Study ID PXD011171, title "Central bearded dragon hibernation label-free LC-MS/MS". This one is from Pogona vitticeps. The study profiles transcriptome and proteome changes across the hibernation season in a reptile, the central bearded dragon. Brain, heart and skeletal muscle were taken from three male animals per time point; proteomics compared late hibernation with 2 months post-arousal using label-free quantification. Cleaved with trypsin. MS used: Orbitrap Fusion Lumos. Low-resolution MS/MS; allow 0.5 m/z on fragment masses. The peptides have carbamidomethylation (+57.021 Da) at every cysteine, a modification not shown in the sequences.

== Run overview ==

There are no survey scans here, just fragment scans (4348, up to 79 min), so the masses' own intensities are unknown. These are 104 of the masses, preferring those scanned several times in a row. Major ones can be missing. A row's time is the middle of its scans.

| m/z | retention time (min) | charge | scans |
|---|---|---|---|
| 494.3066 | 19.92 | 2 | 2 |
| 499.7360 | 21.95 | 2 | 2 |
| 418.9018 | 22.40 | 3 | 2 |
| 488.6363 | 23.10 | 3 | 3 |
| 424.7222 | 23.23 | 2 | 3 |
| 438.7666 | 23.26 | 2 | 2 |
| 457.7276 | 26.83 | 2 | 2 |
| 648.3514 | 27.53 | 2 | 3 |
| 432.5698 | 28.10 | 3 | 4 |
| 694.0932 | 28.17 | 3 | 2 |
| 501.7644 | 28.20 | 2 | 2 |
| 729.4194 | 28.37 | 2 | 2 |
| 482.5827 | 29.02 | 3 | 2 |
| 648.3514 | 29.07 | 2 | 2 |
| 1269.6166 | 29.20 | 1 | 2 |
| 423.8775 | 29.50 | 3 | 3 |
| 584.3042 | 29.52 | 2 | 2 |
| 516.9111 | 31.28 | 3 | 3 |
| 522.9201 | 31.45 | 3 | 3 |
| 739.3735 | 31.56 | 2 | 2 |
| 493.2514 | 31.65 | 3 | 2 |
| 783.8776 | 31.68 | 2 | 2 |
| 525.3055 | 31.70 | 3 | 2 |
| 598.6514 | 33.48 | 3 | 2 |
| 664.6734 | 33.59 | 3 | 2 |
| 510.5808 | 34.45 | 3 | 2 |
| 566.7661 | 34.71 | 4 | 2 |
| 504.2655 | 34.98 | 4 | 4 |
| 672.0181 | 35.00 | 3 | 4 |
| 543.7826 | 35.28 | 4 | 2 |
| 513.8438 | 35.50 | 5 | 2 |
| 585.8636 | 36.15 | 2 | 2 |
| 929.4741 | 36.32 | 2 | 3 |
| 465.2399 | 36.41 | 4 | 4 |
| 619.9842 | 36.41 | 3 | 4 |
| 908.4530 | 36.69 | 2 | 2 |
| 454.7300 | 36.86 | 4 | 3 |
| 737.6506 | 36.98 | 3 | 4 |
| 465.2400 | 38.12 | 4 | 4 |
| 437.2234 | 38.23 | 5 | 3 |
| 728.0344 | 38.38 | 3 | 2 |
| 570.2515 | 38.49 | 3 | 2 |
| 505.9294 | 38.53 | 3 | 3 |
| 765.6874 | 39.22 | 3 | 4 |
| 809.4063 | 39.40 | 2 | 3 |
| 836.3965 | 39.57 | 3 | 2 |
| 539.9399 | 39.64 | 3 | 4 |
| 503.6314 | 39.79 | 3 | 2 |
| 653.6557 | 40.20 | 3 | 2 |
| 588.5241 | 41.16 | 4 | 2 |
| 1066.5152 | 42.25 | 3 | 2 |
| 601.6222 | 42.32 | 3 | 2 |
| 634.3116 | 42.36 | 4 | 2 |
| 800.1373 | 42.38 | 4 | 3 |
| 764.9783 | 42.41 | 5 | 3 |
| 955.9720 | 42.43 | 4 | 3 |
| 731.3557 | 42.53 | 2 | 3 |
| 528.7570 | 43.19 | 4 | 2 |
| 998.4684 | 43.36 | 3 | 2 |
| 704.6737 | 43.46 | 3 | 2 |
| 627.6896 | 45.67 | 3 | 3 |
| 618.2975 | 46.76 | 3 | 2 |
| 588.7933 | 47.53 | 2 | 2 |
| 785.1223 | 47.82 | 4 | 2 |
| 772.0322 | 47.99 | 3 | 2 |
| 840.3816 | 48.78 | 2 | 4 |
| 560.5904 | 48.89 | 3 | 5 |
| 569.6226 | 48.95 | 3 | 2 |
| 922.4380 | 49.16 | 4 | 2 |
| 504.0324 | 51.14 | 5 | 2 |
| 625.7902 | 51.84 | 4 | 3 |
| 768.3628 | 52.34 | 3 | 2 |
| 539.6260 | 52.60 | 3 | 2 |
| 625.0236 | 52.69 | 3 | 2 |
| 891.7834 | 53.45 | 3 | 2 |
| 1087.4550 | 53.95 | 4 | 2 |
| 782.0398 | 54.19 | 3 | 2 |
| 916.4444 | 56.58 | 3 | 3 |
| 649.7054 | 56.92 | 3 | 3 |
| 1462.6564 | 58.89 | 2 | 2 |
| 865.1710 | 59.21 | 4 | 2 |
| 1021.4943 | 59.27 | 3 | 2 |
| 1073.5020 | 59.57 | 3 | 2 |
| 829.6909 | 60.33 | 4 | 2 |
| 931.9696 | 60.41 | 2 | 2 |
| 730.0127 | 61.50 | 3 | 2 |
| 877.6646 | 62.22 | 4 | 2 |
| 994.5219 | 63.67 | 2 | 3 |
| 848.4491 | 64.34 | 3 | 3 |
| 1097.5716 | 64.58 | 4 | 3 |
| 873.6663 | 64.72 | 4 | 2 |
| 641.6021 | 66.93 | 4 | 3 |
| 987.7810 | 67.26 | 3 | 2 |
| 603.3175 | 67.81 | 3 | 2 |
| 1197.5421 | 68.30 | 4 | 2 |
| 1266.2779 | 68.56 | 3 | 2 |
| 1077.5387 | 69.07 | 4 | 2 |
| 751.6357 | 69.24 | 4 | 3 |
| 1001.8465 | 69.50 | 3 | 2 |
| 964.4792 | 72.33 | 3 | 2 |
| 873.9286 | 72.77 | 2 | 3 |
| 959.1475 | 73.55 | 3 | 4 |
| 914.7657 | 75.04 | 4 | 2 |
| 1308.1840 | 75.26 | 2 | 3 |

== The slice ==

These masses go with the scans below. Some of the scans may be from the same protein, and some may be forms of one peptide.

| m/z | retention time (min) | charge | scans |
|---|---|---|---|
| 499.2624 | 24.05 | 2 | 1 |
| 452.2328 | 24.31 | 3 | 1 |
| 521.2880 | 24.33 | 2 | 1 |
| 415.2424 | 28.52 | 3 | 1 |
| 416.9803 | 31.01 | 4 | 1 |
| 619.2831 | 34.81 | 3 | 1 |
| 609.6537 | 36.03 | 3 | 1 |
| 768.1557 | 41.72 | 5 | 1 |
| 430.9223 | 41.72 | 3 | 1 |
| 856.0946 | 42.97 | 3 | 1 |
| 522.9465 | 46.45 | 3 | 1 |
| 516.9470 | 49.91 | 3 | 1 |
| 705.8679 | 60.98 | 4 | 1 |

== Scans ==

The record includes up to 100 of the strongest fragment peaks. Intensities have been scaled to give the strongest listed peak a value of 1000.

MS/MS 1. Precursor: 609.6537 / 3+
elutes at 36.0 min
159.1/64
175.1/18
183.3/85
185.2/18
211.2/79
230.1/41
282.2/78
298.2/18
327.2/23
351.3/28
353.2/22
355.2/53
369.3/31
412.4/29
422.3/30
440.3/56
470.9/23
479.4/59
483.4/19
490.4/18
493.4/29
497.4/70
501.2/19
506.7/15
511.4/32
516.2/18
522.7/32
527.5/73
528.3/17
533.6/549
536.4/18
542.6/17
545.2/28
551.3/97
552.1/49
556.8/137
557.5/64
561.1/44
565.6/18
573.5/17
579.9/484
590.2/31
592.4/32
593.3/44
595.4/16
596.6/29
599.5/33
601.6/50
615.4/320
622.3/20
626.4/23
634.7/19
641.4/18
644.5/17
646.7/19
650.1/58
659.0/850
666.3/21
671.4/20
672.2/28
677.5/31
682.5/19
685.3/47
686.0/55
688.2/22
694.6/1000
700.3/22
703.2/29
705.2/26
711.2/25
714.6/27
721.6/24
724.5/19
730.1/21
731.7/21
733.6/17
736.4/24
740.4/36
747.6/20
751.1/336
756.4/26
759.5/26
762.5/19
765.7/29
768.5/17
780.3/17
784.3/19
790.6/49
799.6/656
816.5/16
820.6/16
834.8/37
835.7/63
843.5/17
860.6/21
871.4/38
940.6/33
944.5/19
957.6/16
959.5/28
Annotation:
- y9, 860.6
- y12++ +GSP, 551.3
- y13++ +G, 579.9
- y14++ +A, 615.4
- y15++ +S, 659.0
- y16++ +A, 694.6
- y17++ +L, 751.1
- y18++ +P, 799.6
- y18+++, 533.6
- b2 +SA, 159.1
- b3 +A, 230.1
- b4 +P, 327.2
- b5 +L, 440.3
- b6 +A, 511.4
Peptide: SAAPLASAGGSPSAGGGRVTR, confident
Source protein: Protein-serine/threonine kinase (PDK4, A0A6J0SWQ8)

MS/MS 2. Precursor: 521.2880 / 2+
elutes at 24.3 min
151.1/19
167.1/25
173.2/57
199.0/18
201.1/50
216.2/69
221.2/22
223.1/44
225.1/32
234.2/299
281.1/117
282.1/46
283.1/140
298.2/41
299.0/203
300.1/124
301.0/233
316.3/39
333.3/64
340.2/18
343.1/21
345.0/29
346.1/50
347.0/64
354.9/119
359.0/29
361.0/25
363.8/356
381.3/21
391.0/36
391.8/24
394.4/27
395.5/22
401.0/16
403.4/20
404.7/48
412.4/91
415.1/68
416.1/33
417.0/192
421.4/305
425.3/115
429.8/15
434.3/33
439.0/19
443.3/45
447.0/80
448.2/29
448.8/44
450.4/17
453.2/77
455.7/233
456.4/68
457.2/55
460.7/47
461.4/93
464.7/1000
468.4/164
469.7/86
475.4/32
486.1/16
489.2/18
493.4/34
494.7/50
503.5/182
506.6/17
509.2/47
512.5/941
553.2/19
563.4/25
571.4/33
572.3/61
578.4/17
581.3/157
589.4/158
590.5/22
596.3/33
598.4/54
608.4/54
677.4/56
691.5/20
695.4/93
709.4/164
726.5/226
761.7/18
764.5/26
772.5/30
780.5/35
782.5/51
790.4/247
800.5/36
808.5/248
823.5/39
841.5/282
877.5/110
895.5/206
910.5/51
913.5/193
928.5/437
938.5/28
Annotation:
- y2 +SK, 234.2
- y3 +V, 333.3
- y4 +K, 461.4
- y5 +Q, 589.4
- y6 +H, 726.5
- y6++, 363.8
- y7 +D, 841.5
- y7++, 421.4
- y8 +S, 928.5
- y8++, 464.7
- b2 +IS, 201.1
- b4 +DH, 453.2
- b5 +Q, 581.3
- b6 +K, 709.4
- b7 +V, 808.5
- b8 +S, 895.5
- y2-H2O, 216.2
- y4-H2O, 443.3
- y5-H2O, 571.4
- y7-H2O, 823.5
- y7-H2O++, 412.4
- y8-H2O, 910.5
- b3-H2O, 298.2
- b5-H2O, 563.4
- b7-H2O, 790.4
- b8-H2O, 877.5
- a2, 173.2
- a7, 780.5
- prec-H2O++, 512.5
- y5 iso1, 590.5
Peptide: ISDHQKVSK, confident
Source protein: Troponin T, cardiac muscle isoform X1 (TNNT2, A0ABM5G6F0)

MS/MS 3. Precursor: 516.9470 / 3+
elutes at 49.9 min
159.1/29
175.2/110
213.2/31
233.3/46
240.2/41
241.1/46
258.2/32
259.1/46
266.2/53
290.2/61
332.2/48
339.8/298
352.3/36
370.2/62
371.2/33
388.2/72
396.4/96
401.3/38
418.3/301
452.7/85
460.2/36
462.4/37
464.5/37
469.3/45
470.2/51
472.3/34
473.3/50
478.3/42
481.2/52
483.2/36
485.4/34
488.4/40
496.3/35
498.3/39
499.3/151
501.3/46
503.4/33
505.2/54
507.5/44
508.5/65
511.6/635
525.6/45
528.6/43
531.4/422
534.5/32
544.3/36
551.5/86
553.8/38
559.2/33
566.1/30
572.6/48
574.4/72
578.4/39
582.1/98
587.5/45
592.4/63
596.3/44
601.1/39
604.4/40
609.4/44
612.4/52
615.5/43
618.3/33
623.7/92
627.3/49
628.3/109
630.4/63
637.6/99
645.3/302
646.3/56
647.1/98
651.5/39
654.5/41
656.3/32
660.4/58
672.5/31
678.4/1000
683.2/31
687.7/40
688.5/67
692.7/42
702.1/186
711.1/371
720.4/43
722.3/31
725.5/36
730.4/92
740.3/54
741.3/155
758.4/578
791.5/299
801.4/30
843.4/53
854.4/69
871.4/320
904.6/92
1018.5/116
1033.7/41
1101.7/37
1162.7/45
Annotation:
- y1 +R, 175.2
- y2 +D, 290.2
- y3 +K, 418.3
- y4 +L, 531.4
- y5 +F, 678.4
- y5++, 339.8
- y6 +I, 791.5
- y6++, 396.4
- y7 +L, 904.6
- y7++, 452.7
- y8 +E, 1033.7
- y9 +E, 1162.7
- y9++, 582.1
- y11++ +EE, 711.1
- b2 +KE, 258.2
- b5 +EEE, 645.3
- b6 +L, 758.4
- b7 +I, 871.4
- b8 +F, 1018.5
- b10++ +LK, 630.4
- y3-NH3, 401.3
- y5-H2O, 660.4
- y10-H2O++, 637.6
- y11-H2O++, 702.1
- b2-NH3, 241.1
- b3-NH3, 370.2
- b4-H2O, 498.3
- b4-NH3, 499.3
- b5-NH3, 628.3
- b6-NH3, 741.3
- a6, 730.4
Peptide: KEEEELIFLKDR, confident
Source protein: Troponin T, cardiac muscle isoform X1 (TNNT2, A0ABM5G6F0)

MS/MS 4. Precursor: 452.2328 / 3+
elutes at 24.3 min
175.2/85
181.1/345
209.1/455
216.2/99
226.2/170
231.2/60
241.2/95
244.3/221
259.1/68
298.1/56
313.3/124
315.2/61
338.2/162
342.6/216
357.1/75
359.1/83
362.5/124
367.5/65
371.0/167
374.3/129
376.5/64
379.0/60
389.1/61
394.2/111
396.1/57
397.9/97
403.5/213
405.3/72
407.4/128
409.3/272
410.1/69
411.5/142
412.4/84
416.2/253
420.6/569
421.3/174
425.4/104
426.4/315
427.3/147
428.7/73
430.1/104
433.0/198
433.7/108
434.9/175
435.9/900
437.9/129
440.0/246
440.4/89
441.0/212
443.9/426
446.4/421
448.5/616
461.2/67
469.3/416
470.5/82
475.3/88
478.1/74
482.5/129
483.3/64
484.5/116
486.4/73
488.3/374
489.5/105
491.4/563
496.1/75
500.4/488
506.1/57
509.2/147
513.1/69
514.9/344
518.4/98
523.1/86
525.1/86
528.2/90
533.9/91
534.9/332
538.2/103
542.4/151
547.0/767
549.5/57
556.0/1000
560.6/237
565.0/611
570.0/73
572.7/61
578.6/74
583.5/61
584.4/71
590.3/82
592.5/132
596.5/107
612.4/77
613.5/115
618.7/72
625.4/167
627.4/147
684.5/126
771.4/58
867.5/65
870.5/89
Annotation:
- y2 +PK, 244.3
- y4 +PK, 469.3
- y6 +SK, 684.5
- y7++ +E, 407.4
- y8 +G, 870.5
- y8++, 435.9
- y9++ +E, 500.4
- y10++ +E, 565.0
- y11++ +P, 613.5
- b8++, 443.9
- b2-H2O, 209.1
- b3-H2O, 338.2
- b10++ or y10-H2O++, 556.0
- prec-H2O+++, 446.4
- y4 iso1, 470.5
Peptide: EPEEGESKPKPK, confident
Source protein: Troponin T, cardiac muscle isoform X1 (TNNT2, A0ABM5G6F0)

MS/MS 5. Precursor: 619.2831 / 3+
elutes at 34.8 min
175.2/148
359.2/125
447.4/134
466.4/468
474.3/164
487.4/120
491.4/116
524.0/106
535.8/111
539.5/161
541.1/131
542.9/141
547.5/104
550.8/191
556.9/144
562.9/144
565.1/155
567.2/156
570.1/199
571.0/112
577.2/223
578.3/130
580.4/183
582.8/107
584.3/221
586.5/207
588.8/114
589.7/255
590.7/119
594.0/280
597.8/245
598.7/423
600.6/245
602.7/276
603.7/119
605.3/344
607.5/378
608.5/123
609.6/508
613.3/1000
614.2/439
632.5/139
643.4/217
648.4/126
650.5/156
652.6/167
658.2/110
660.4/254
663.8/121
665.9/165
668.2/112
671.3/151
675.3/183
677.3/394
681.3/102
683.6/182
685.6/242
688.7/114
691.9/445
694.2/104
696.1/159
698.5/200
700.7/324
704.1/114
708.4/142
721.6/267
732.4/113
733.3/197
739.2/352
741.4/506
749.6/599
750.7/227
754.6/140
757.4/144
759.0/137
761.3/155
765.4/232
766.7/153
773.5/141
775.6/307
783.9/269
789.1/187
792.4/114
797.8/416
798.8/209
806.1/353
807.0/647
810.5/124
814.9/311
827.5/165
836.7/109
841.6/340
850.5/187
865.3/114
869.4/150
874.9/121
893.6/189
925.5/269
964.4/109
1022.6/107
Annotation:
- y1 +R, 175.2
- y4 +VIS, 474.3
- y6 +GE, 660.4
- y7 +D, 775.6
- y8++ +R, 466.4
- y9++ +D, 524.0
- y11++ +YC, 685.6
- y12++ +Q, 749.6
- y13++ +D, 807.0
- b3 +SRD, 359.2
- b7, 925.5
- b9++ +RD, 598.7
- b11++ +GE, 691.9
- b12++ +V, 741.4
- b13++ +I, 797.8
- b14++ +S, 841.6
- prec-H2O+++, 613.3
Peptide: SRDQYCDRDGEVISR, confident
Source protein: Voltage-dependent L-type calcium channel subunit beta-2 (CACNB2, A0A6J0VCQ7)

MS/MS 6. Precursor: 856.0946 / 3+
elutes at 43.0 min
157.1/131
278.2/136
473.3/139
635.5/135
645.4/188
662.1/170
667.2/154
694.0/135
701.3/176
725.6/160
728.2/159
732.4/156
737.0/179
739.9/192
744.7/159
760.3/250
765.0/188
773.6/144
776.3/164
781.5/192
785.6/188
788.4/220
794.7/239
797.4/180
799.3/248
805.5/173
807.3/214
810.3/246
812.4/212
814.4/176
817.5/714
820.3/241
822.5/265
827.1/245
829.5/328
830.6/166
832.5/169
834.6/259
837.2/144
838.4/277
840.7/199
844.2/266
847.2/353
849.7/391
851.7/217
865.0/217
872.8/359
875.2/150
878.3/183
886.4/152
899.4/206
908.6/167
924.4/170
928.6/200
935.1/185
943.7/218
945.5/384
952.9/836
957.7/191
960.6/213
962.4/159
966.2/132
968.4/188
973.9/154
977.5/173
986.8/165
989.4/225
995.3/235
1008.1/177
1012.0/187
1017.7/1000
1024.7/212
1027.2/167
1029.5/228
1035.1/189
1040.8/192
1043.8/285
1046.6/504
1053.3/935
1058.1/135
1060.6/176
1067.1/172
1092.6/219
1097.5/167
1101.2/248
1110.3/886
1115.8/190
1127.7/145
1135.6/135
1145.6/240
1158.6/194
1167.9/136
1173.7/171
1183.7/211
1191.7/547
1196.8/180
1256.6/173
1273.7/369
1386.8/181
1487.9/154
Annotation:
- y4, 473.3
- y7 +PCS, 817.5
- y8 +K, 945.5
- y9 +T, 1046.6
- y10 +V, 1145.6
- y11 +Q, 1273.7
- y12 +I, 1386.8
- y12++, 694.0
- y13 +T, 1487.9
- y13++, 744.7
- y15++ +QE, 872.8
- y16++ +C, 952.9
- y17++ +E, 1017.7
- y18++ +A, 1053.3
- y19++ +N, 1110.3
- y20++ +Y, 1191.7
- y9-NH3, 1029.5
- a2, 157.1
Peptide: ALYNAECQETIQVTKPCSPKTK, confident
Source protein: Midkine (MDK, A0A6J0U8C4)

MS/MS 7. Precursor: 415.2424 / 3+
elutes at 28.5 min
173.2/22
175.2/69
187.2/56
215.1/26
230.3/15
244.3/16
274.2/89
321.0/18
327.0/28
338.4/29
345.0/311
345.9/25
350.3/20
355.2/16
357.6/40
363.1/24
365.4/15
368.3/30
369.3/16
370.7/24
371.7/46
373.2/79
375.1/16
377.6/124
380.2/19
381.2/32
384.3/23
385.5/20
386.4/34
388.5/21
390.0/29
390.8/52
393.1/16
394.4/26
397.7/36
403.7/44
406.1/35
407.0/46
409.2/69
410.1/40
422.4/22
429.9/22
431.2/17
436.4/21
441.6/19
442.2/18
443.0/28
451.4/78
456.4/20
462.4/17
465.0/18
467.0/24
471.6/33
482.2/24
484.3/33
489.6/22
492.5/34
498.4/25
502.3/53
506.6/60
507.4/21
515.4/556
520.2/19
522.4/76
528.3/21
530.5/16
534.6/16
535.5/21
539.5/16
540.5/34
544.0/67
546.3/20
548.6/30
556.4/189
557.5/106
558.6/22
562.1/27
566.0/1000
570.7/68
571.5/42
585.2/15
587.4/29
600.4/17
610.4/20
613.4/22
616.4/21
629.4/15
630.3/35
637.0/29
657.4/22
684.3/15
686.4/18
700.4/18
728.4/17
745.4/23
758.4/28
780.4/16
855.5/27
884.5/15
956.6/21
Annotation:
- y1 +R, 175.2
- y2 +V, 274.2
- y4 +EV, 502.3
- y6 +NE, 745.4
- y8++ +KR, 515.4
- y9++ +T, 566.0
- y9+++, 377.6
- b2 +LT, 215.1
- b5 +KRN, 613.4
Peptide: LTKRNEEVVR, confident
Source protein: Tax1-binding protein 3 (TAX1BP3, A0ABM5ENK2)

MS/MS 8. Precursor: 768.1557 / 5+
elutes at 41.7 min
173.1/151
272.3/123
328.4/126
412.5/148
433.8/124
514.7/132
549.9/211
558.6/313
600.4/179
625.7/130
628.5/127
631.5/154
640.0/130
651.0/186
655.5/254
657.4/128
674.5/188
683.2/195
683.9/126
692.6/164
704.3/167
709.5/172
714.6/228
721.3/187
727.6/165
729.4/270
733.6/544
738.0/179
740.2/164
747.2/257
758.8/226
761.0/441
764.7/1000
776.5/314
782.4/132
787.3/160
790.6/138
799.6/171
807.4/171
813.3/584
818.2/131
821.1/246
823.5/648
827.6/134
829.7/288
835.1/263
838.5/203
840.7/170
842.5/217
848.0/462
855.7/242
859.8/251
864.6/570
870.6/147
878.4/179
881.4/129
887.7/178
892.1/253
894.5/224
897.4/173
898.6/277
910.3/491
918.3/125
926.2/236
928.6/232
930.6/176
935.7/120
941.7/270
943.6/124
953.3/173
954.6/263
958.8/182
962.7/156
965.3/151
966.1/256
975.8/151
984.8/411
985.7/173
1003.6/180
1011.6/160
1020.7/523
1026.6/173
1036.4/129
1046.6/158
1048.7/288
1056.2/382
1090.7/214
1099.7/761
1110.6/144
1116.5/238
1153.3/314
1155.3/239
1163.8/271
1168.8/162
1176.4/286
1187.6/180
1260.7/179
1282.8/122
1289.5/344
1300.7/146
Annotation: -
Peptide: unassigned

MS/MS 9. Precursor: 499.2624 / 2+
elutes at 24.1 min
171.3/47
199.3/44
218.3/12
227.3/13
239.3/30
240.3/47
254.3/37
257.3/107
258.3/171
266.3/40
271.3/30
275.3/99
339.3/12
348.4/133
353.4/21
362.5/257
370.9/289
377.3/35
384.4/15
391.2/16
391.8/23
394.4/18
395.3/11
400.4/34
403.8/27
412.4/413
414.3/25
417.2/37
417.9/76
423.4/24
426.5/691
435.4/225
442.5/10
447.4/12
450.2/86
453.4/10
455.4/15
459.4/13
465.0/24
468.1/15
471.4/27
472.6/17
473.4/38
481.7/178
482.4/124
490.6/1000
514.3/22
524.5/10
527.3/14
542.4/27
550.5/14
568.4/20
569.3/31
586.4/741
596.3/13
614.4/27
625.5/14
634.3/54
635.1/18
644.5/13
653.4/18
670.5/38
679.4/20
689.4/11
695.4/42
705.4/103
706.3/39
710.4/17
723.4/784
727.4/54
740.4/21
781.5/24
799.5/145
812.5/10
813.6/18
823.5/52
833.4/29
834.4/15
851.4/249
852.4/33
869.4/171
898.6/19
Annotation:
- y2 +QK, 275.3
- y3 +H, 412.4
- y5 +SD, 614.4
- y6 +I, 727.4
- b2 +NR, 271.3
- b4 +IS, 471.4
- b5 +D, 586.4
- b6 +H, 723.4
- b6++, 362.5
- b7 +Q, 851.4
- b7++, 426.5
- y2-H2O, 257.3
- y2-NH3, 258.3
- b2-NH3, 254.3
- b5-NH3, 569.3
- b6-H2O, 705.4
- b7-H2O, 833.4
- a6, 695.4
- a7, 823.5
- prec-H2O++, 490.6
- b7 iso1, 852.4
Peptide: NRISDHQK, confident
Source protein: Troponin T, cardiac muscle isoform X1 (TNNT2, A0ABM5G6F0)

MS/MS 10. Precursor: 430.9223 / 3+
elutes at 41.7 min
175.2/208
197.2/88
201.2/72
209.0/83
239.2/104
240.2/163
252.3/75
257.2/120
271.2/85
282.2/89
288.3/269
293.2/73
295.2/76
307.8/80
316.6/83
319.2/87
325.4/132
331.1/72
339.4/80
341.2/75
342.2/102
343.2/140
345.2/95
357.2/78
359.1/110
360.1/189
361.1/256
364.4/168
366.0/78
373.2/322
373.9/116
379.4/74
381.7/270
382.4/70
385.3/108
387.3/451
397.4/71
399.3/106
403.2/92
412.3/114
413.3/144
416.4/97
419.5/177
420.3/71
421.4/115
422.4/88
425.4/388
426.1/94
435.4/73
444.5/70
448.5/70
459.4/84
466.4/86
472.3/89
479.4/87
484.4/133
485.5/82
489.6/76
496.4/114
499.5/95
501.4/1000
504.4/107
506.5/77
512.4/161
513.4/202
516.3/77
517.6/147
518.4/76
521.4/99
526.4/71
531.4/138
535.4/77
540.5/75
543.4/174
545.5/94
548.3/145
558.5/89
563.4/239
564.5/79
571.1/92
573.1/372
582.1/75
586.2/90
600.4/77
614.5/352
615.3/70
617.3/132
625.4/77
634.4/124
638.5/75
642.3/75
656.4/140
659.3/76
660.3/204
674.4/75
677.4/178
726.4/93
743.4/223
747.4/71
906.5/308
Annotation:
- y1 +R, 175.2
- y2 +L, 288.3
- y3 +V, 387.3
- y4 +N, 501.4
- y5 +I, 614.5
- y5++, 307.8
- y6 +E, 743.4
- y7 +Y, 906.5
- b2 +KQ, 257.2
- b3 +K, 385.3
- b4 +Y, 548.3
- b5 +E, 677.4
- b5++, 339.4
- b9+++, 373.2
- y2-NH3, 271.2
- y4-NH3, 484.4
- y9-H2O++, 573.1
- b2-H2O, 239.2
- b4-NH3, 531.4
- a3, 357.2
- y5 iso1, 615.3
Peptide: KQKYEINVLR, confident
Source protein: Troponin T, cardiac muscle isoform X1 (TNNT2, A0ABM5G6F0)

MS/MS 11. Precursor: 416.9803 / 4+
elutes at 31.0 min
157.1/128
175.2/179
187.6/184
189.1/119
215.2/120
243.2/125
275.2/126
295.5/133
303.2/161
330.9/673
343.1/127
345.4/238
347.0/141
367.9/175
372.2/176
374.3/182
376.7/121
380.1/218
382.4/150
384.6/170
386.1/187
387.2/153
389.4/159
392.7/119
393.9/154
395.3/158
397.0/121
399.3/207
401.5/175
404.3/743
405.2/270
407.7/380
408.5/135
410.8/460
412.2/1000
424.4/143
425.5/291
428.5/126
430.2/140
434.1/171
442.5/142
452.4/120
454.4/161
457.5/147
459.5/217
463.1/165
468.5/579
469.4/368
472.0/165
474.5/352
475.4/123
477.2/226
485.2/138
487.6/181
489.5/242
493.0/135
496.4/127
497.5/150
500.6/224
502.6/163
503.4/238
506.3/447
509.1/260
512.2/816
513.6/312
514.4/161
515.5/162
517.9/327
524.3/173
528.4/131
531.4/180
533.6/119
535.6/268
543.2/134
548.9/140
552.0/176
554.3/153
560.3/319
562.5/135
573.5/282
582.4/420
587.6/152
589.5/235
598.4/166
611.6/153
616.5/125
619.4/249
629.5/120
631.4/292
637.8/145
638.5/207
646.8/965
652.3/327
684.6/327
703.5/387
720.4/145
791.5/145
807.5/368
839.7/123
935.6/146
Annotation: -
Peptide: unassigned

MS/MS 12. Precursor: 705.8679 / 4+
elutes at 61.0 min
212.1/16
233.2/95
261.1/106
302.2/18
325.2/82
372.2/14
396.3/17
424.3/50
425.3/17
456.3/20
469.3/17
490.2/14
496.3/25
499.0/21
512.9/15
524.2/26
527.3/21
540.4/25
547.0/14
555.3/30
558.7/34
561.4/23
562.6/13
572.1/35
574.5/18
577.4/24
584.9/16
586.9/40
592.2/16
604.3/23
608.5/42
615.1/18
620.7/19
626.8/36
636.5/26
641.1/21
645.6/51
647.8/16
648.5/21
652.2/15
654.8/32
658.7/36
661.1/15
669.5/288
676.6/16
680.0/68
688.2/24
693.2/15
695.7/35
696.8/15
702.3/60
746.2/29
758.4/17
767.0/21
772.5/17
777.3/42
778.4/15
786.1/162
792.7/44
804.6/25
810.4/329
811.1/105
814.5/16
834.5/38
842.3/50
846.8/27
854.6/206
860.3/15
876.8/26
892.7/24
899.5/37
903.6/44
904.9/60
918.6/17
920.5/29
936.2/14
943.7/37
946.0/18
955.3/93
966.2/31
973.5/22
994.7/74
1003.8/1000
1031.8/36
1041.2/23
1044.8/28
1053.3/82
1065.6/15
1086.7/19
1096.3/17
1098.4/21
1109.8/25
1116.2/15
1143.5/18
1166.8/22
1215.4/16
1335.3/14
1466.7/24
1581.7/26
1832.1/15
Annotation:
- y4, 540.4
- y9++, 586.9
- y11++ +GE, 680.0
- y13++ +PD, 786.1
- y14++ +I, 842.3
- y16++ +PK, 955.3
- y17++ +P, 1003.8
- y17+++, 669.5
- y18++ +V, 1053.3
- y20++ +NL, 1166.8
- y21+++ +P, 810.4
- y22+++ +M, 854.6
- b2 +LF, 261.1
- y7-H2O, 899.5
- a2, 233.2
Peptide: LFMPNLVPPKIPDGERVDFDDIHR, confident
Source protein: Troponin T, cardiac muscle isoform X1 (TNNT2, A0ABM5G6F0)

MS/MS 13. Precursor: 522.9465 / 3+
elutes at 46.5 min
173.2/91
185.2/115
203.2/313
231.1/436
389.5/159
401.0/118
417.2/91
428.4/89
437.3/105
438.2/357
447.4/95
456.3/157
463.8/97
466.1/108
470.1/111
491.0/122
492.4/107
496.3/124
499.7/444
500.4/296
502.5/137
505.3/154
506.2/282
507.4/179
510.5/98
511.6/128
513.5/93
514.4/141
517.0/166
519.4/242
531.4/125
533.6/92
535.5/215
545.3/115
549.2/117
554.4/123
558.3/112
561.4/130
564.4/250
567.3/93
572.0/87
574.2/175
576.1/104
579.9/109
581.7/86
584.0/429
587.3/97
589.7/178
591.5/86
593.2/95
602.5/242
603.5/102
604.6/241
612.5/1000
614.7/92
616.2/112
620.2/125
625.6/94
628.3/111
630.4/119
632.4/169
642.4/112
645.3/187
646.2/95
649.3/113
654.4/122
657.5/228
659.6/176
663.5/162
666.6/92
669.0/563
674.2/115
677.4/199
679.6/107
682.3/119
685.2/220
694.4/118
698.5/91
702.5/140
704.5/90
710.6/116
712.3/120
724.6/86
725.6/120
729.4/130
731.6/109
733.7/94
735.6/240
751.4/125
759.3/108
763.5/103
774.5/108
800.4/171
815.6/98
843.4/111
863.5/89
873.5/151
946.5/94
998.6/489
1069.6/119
Annotation:
- y5, 564.4
- y6 +V, 663.5
- y7 +H, 800.4
- y7++, 401.0
- y9 +PT, 998.6
- y9++, 499.7
- y10 +A, 1069.6
- y10++, 535.5
- y11++ +P, 584.0
- y12++ +G, 612.5
- y13++ +I, 669.0
- y14++ +E, 733.7
- b2 +TE, 231.1
- b10++, 502.5
- a2, 203.2
Peptide: TEIGPAPTHVGVNFK, confident
Source protein: Striated muscle preferentially expressed protein kinase isoform X1 (SPEG, A0A6J0TNS4)

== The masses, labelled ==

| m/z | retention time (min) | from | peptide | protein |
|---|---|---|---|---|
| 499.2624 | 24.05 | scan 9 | NRISDHQK | TNNT2 |
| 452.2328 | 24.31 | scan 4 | EPEEGESKPKPK | TNNT2 |
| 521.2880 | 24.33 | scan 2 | ISDHQKVSK | TNNT2 |
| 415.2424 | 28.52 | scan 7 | LTKRNEEVVR | TAX1BP3 |
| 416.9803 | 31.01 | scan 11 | no label | - |
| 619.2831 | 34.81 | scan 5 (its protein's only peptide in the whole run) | SRDQYCDRDGEVISR | CACNB2 (rests on one peptide) |
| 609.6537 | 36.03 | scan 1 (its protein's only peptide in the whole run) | SAAPLASAGGSPSAGGGRVTR | PDK4 (rests on one peptide) |
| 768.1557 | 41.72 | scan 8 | no label | - |
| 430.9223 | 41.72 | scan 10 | KQKYEINVLR | TNNT2 |
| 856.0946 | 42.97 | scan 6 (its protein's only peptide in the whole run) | ALYNAECQETIQVTKPCSPKTK | MDK (rests on one peptide) |
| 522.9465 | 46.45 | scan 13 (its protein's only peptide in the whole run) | TEIGPAPTHVGVNFK | SPEG (rests on one peptide) |
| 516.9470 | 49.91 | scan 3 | KEEEELIFLKDR | TNNT2 |
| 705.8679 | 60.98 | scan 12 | LFMPNLVPPKIPDGERVDFDDIHR | TNNT2 |

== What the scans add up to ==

- Scans 2, 3, 4, 9, 10 and 12: 6 peptides of Troponin T, cardiac muscle isoform X1 (TNNT2, A0ABM5G6F0). These scans cover residues 84-119, 142-153 and 280-300 of its 313 residues.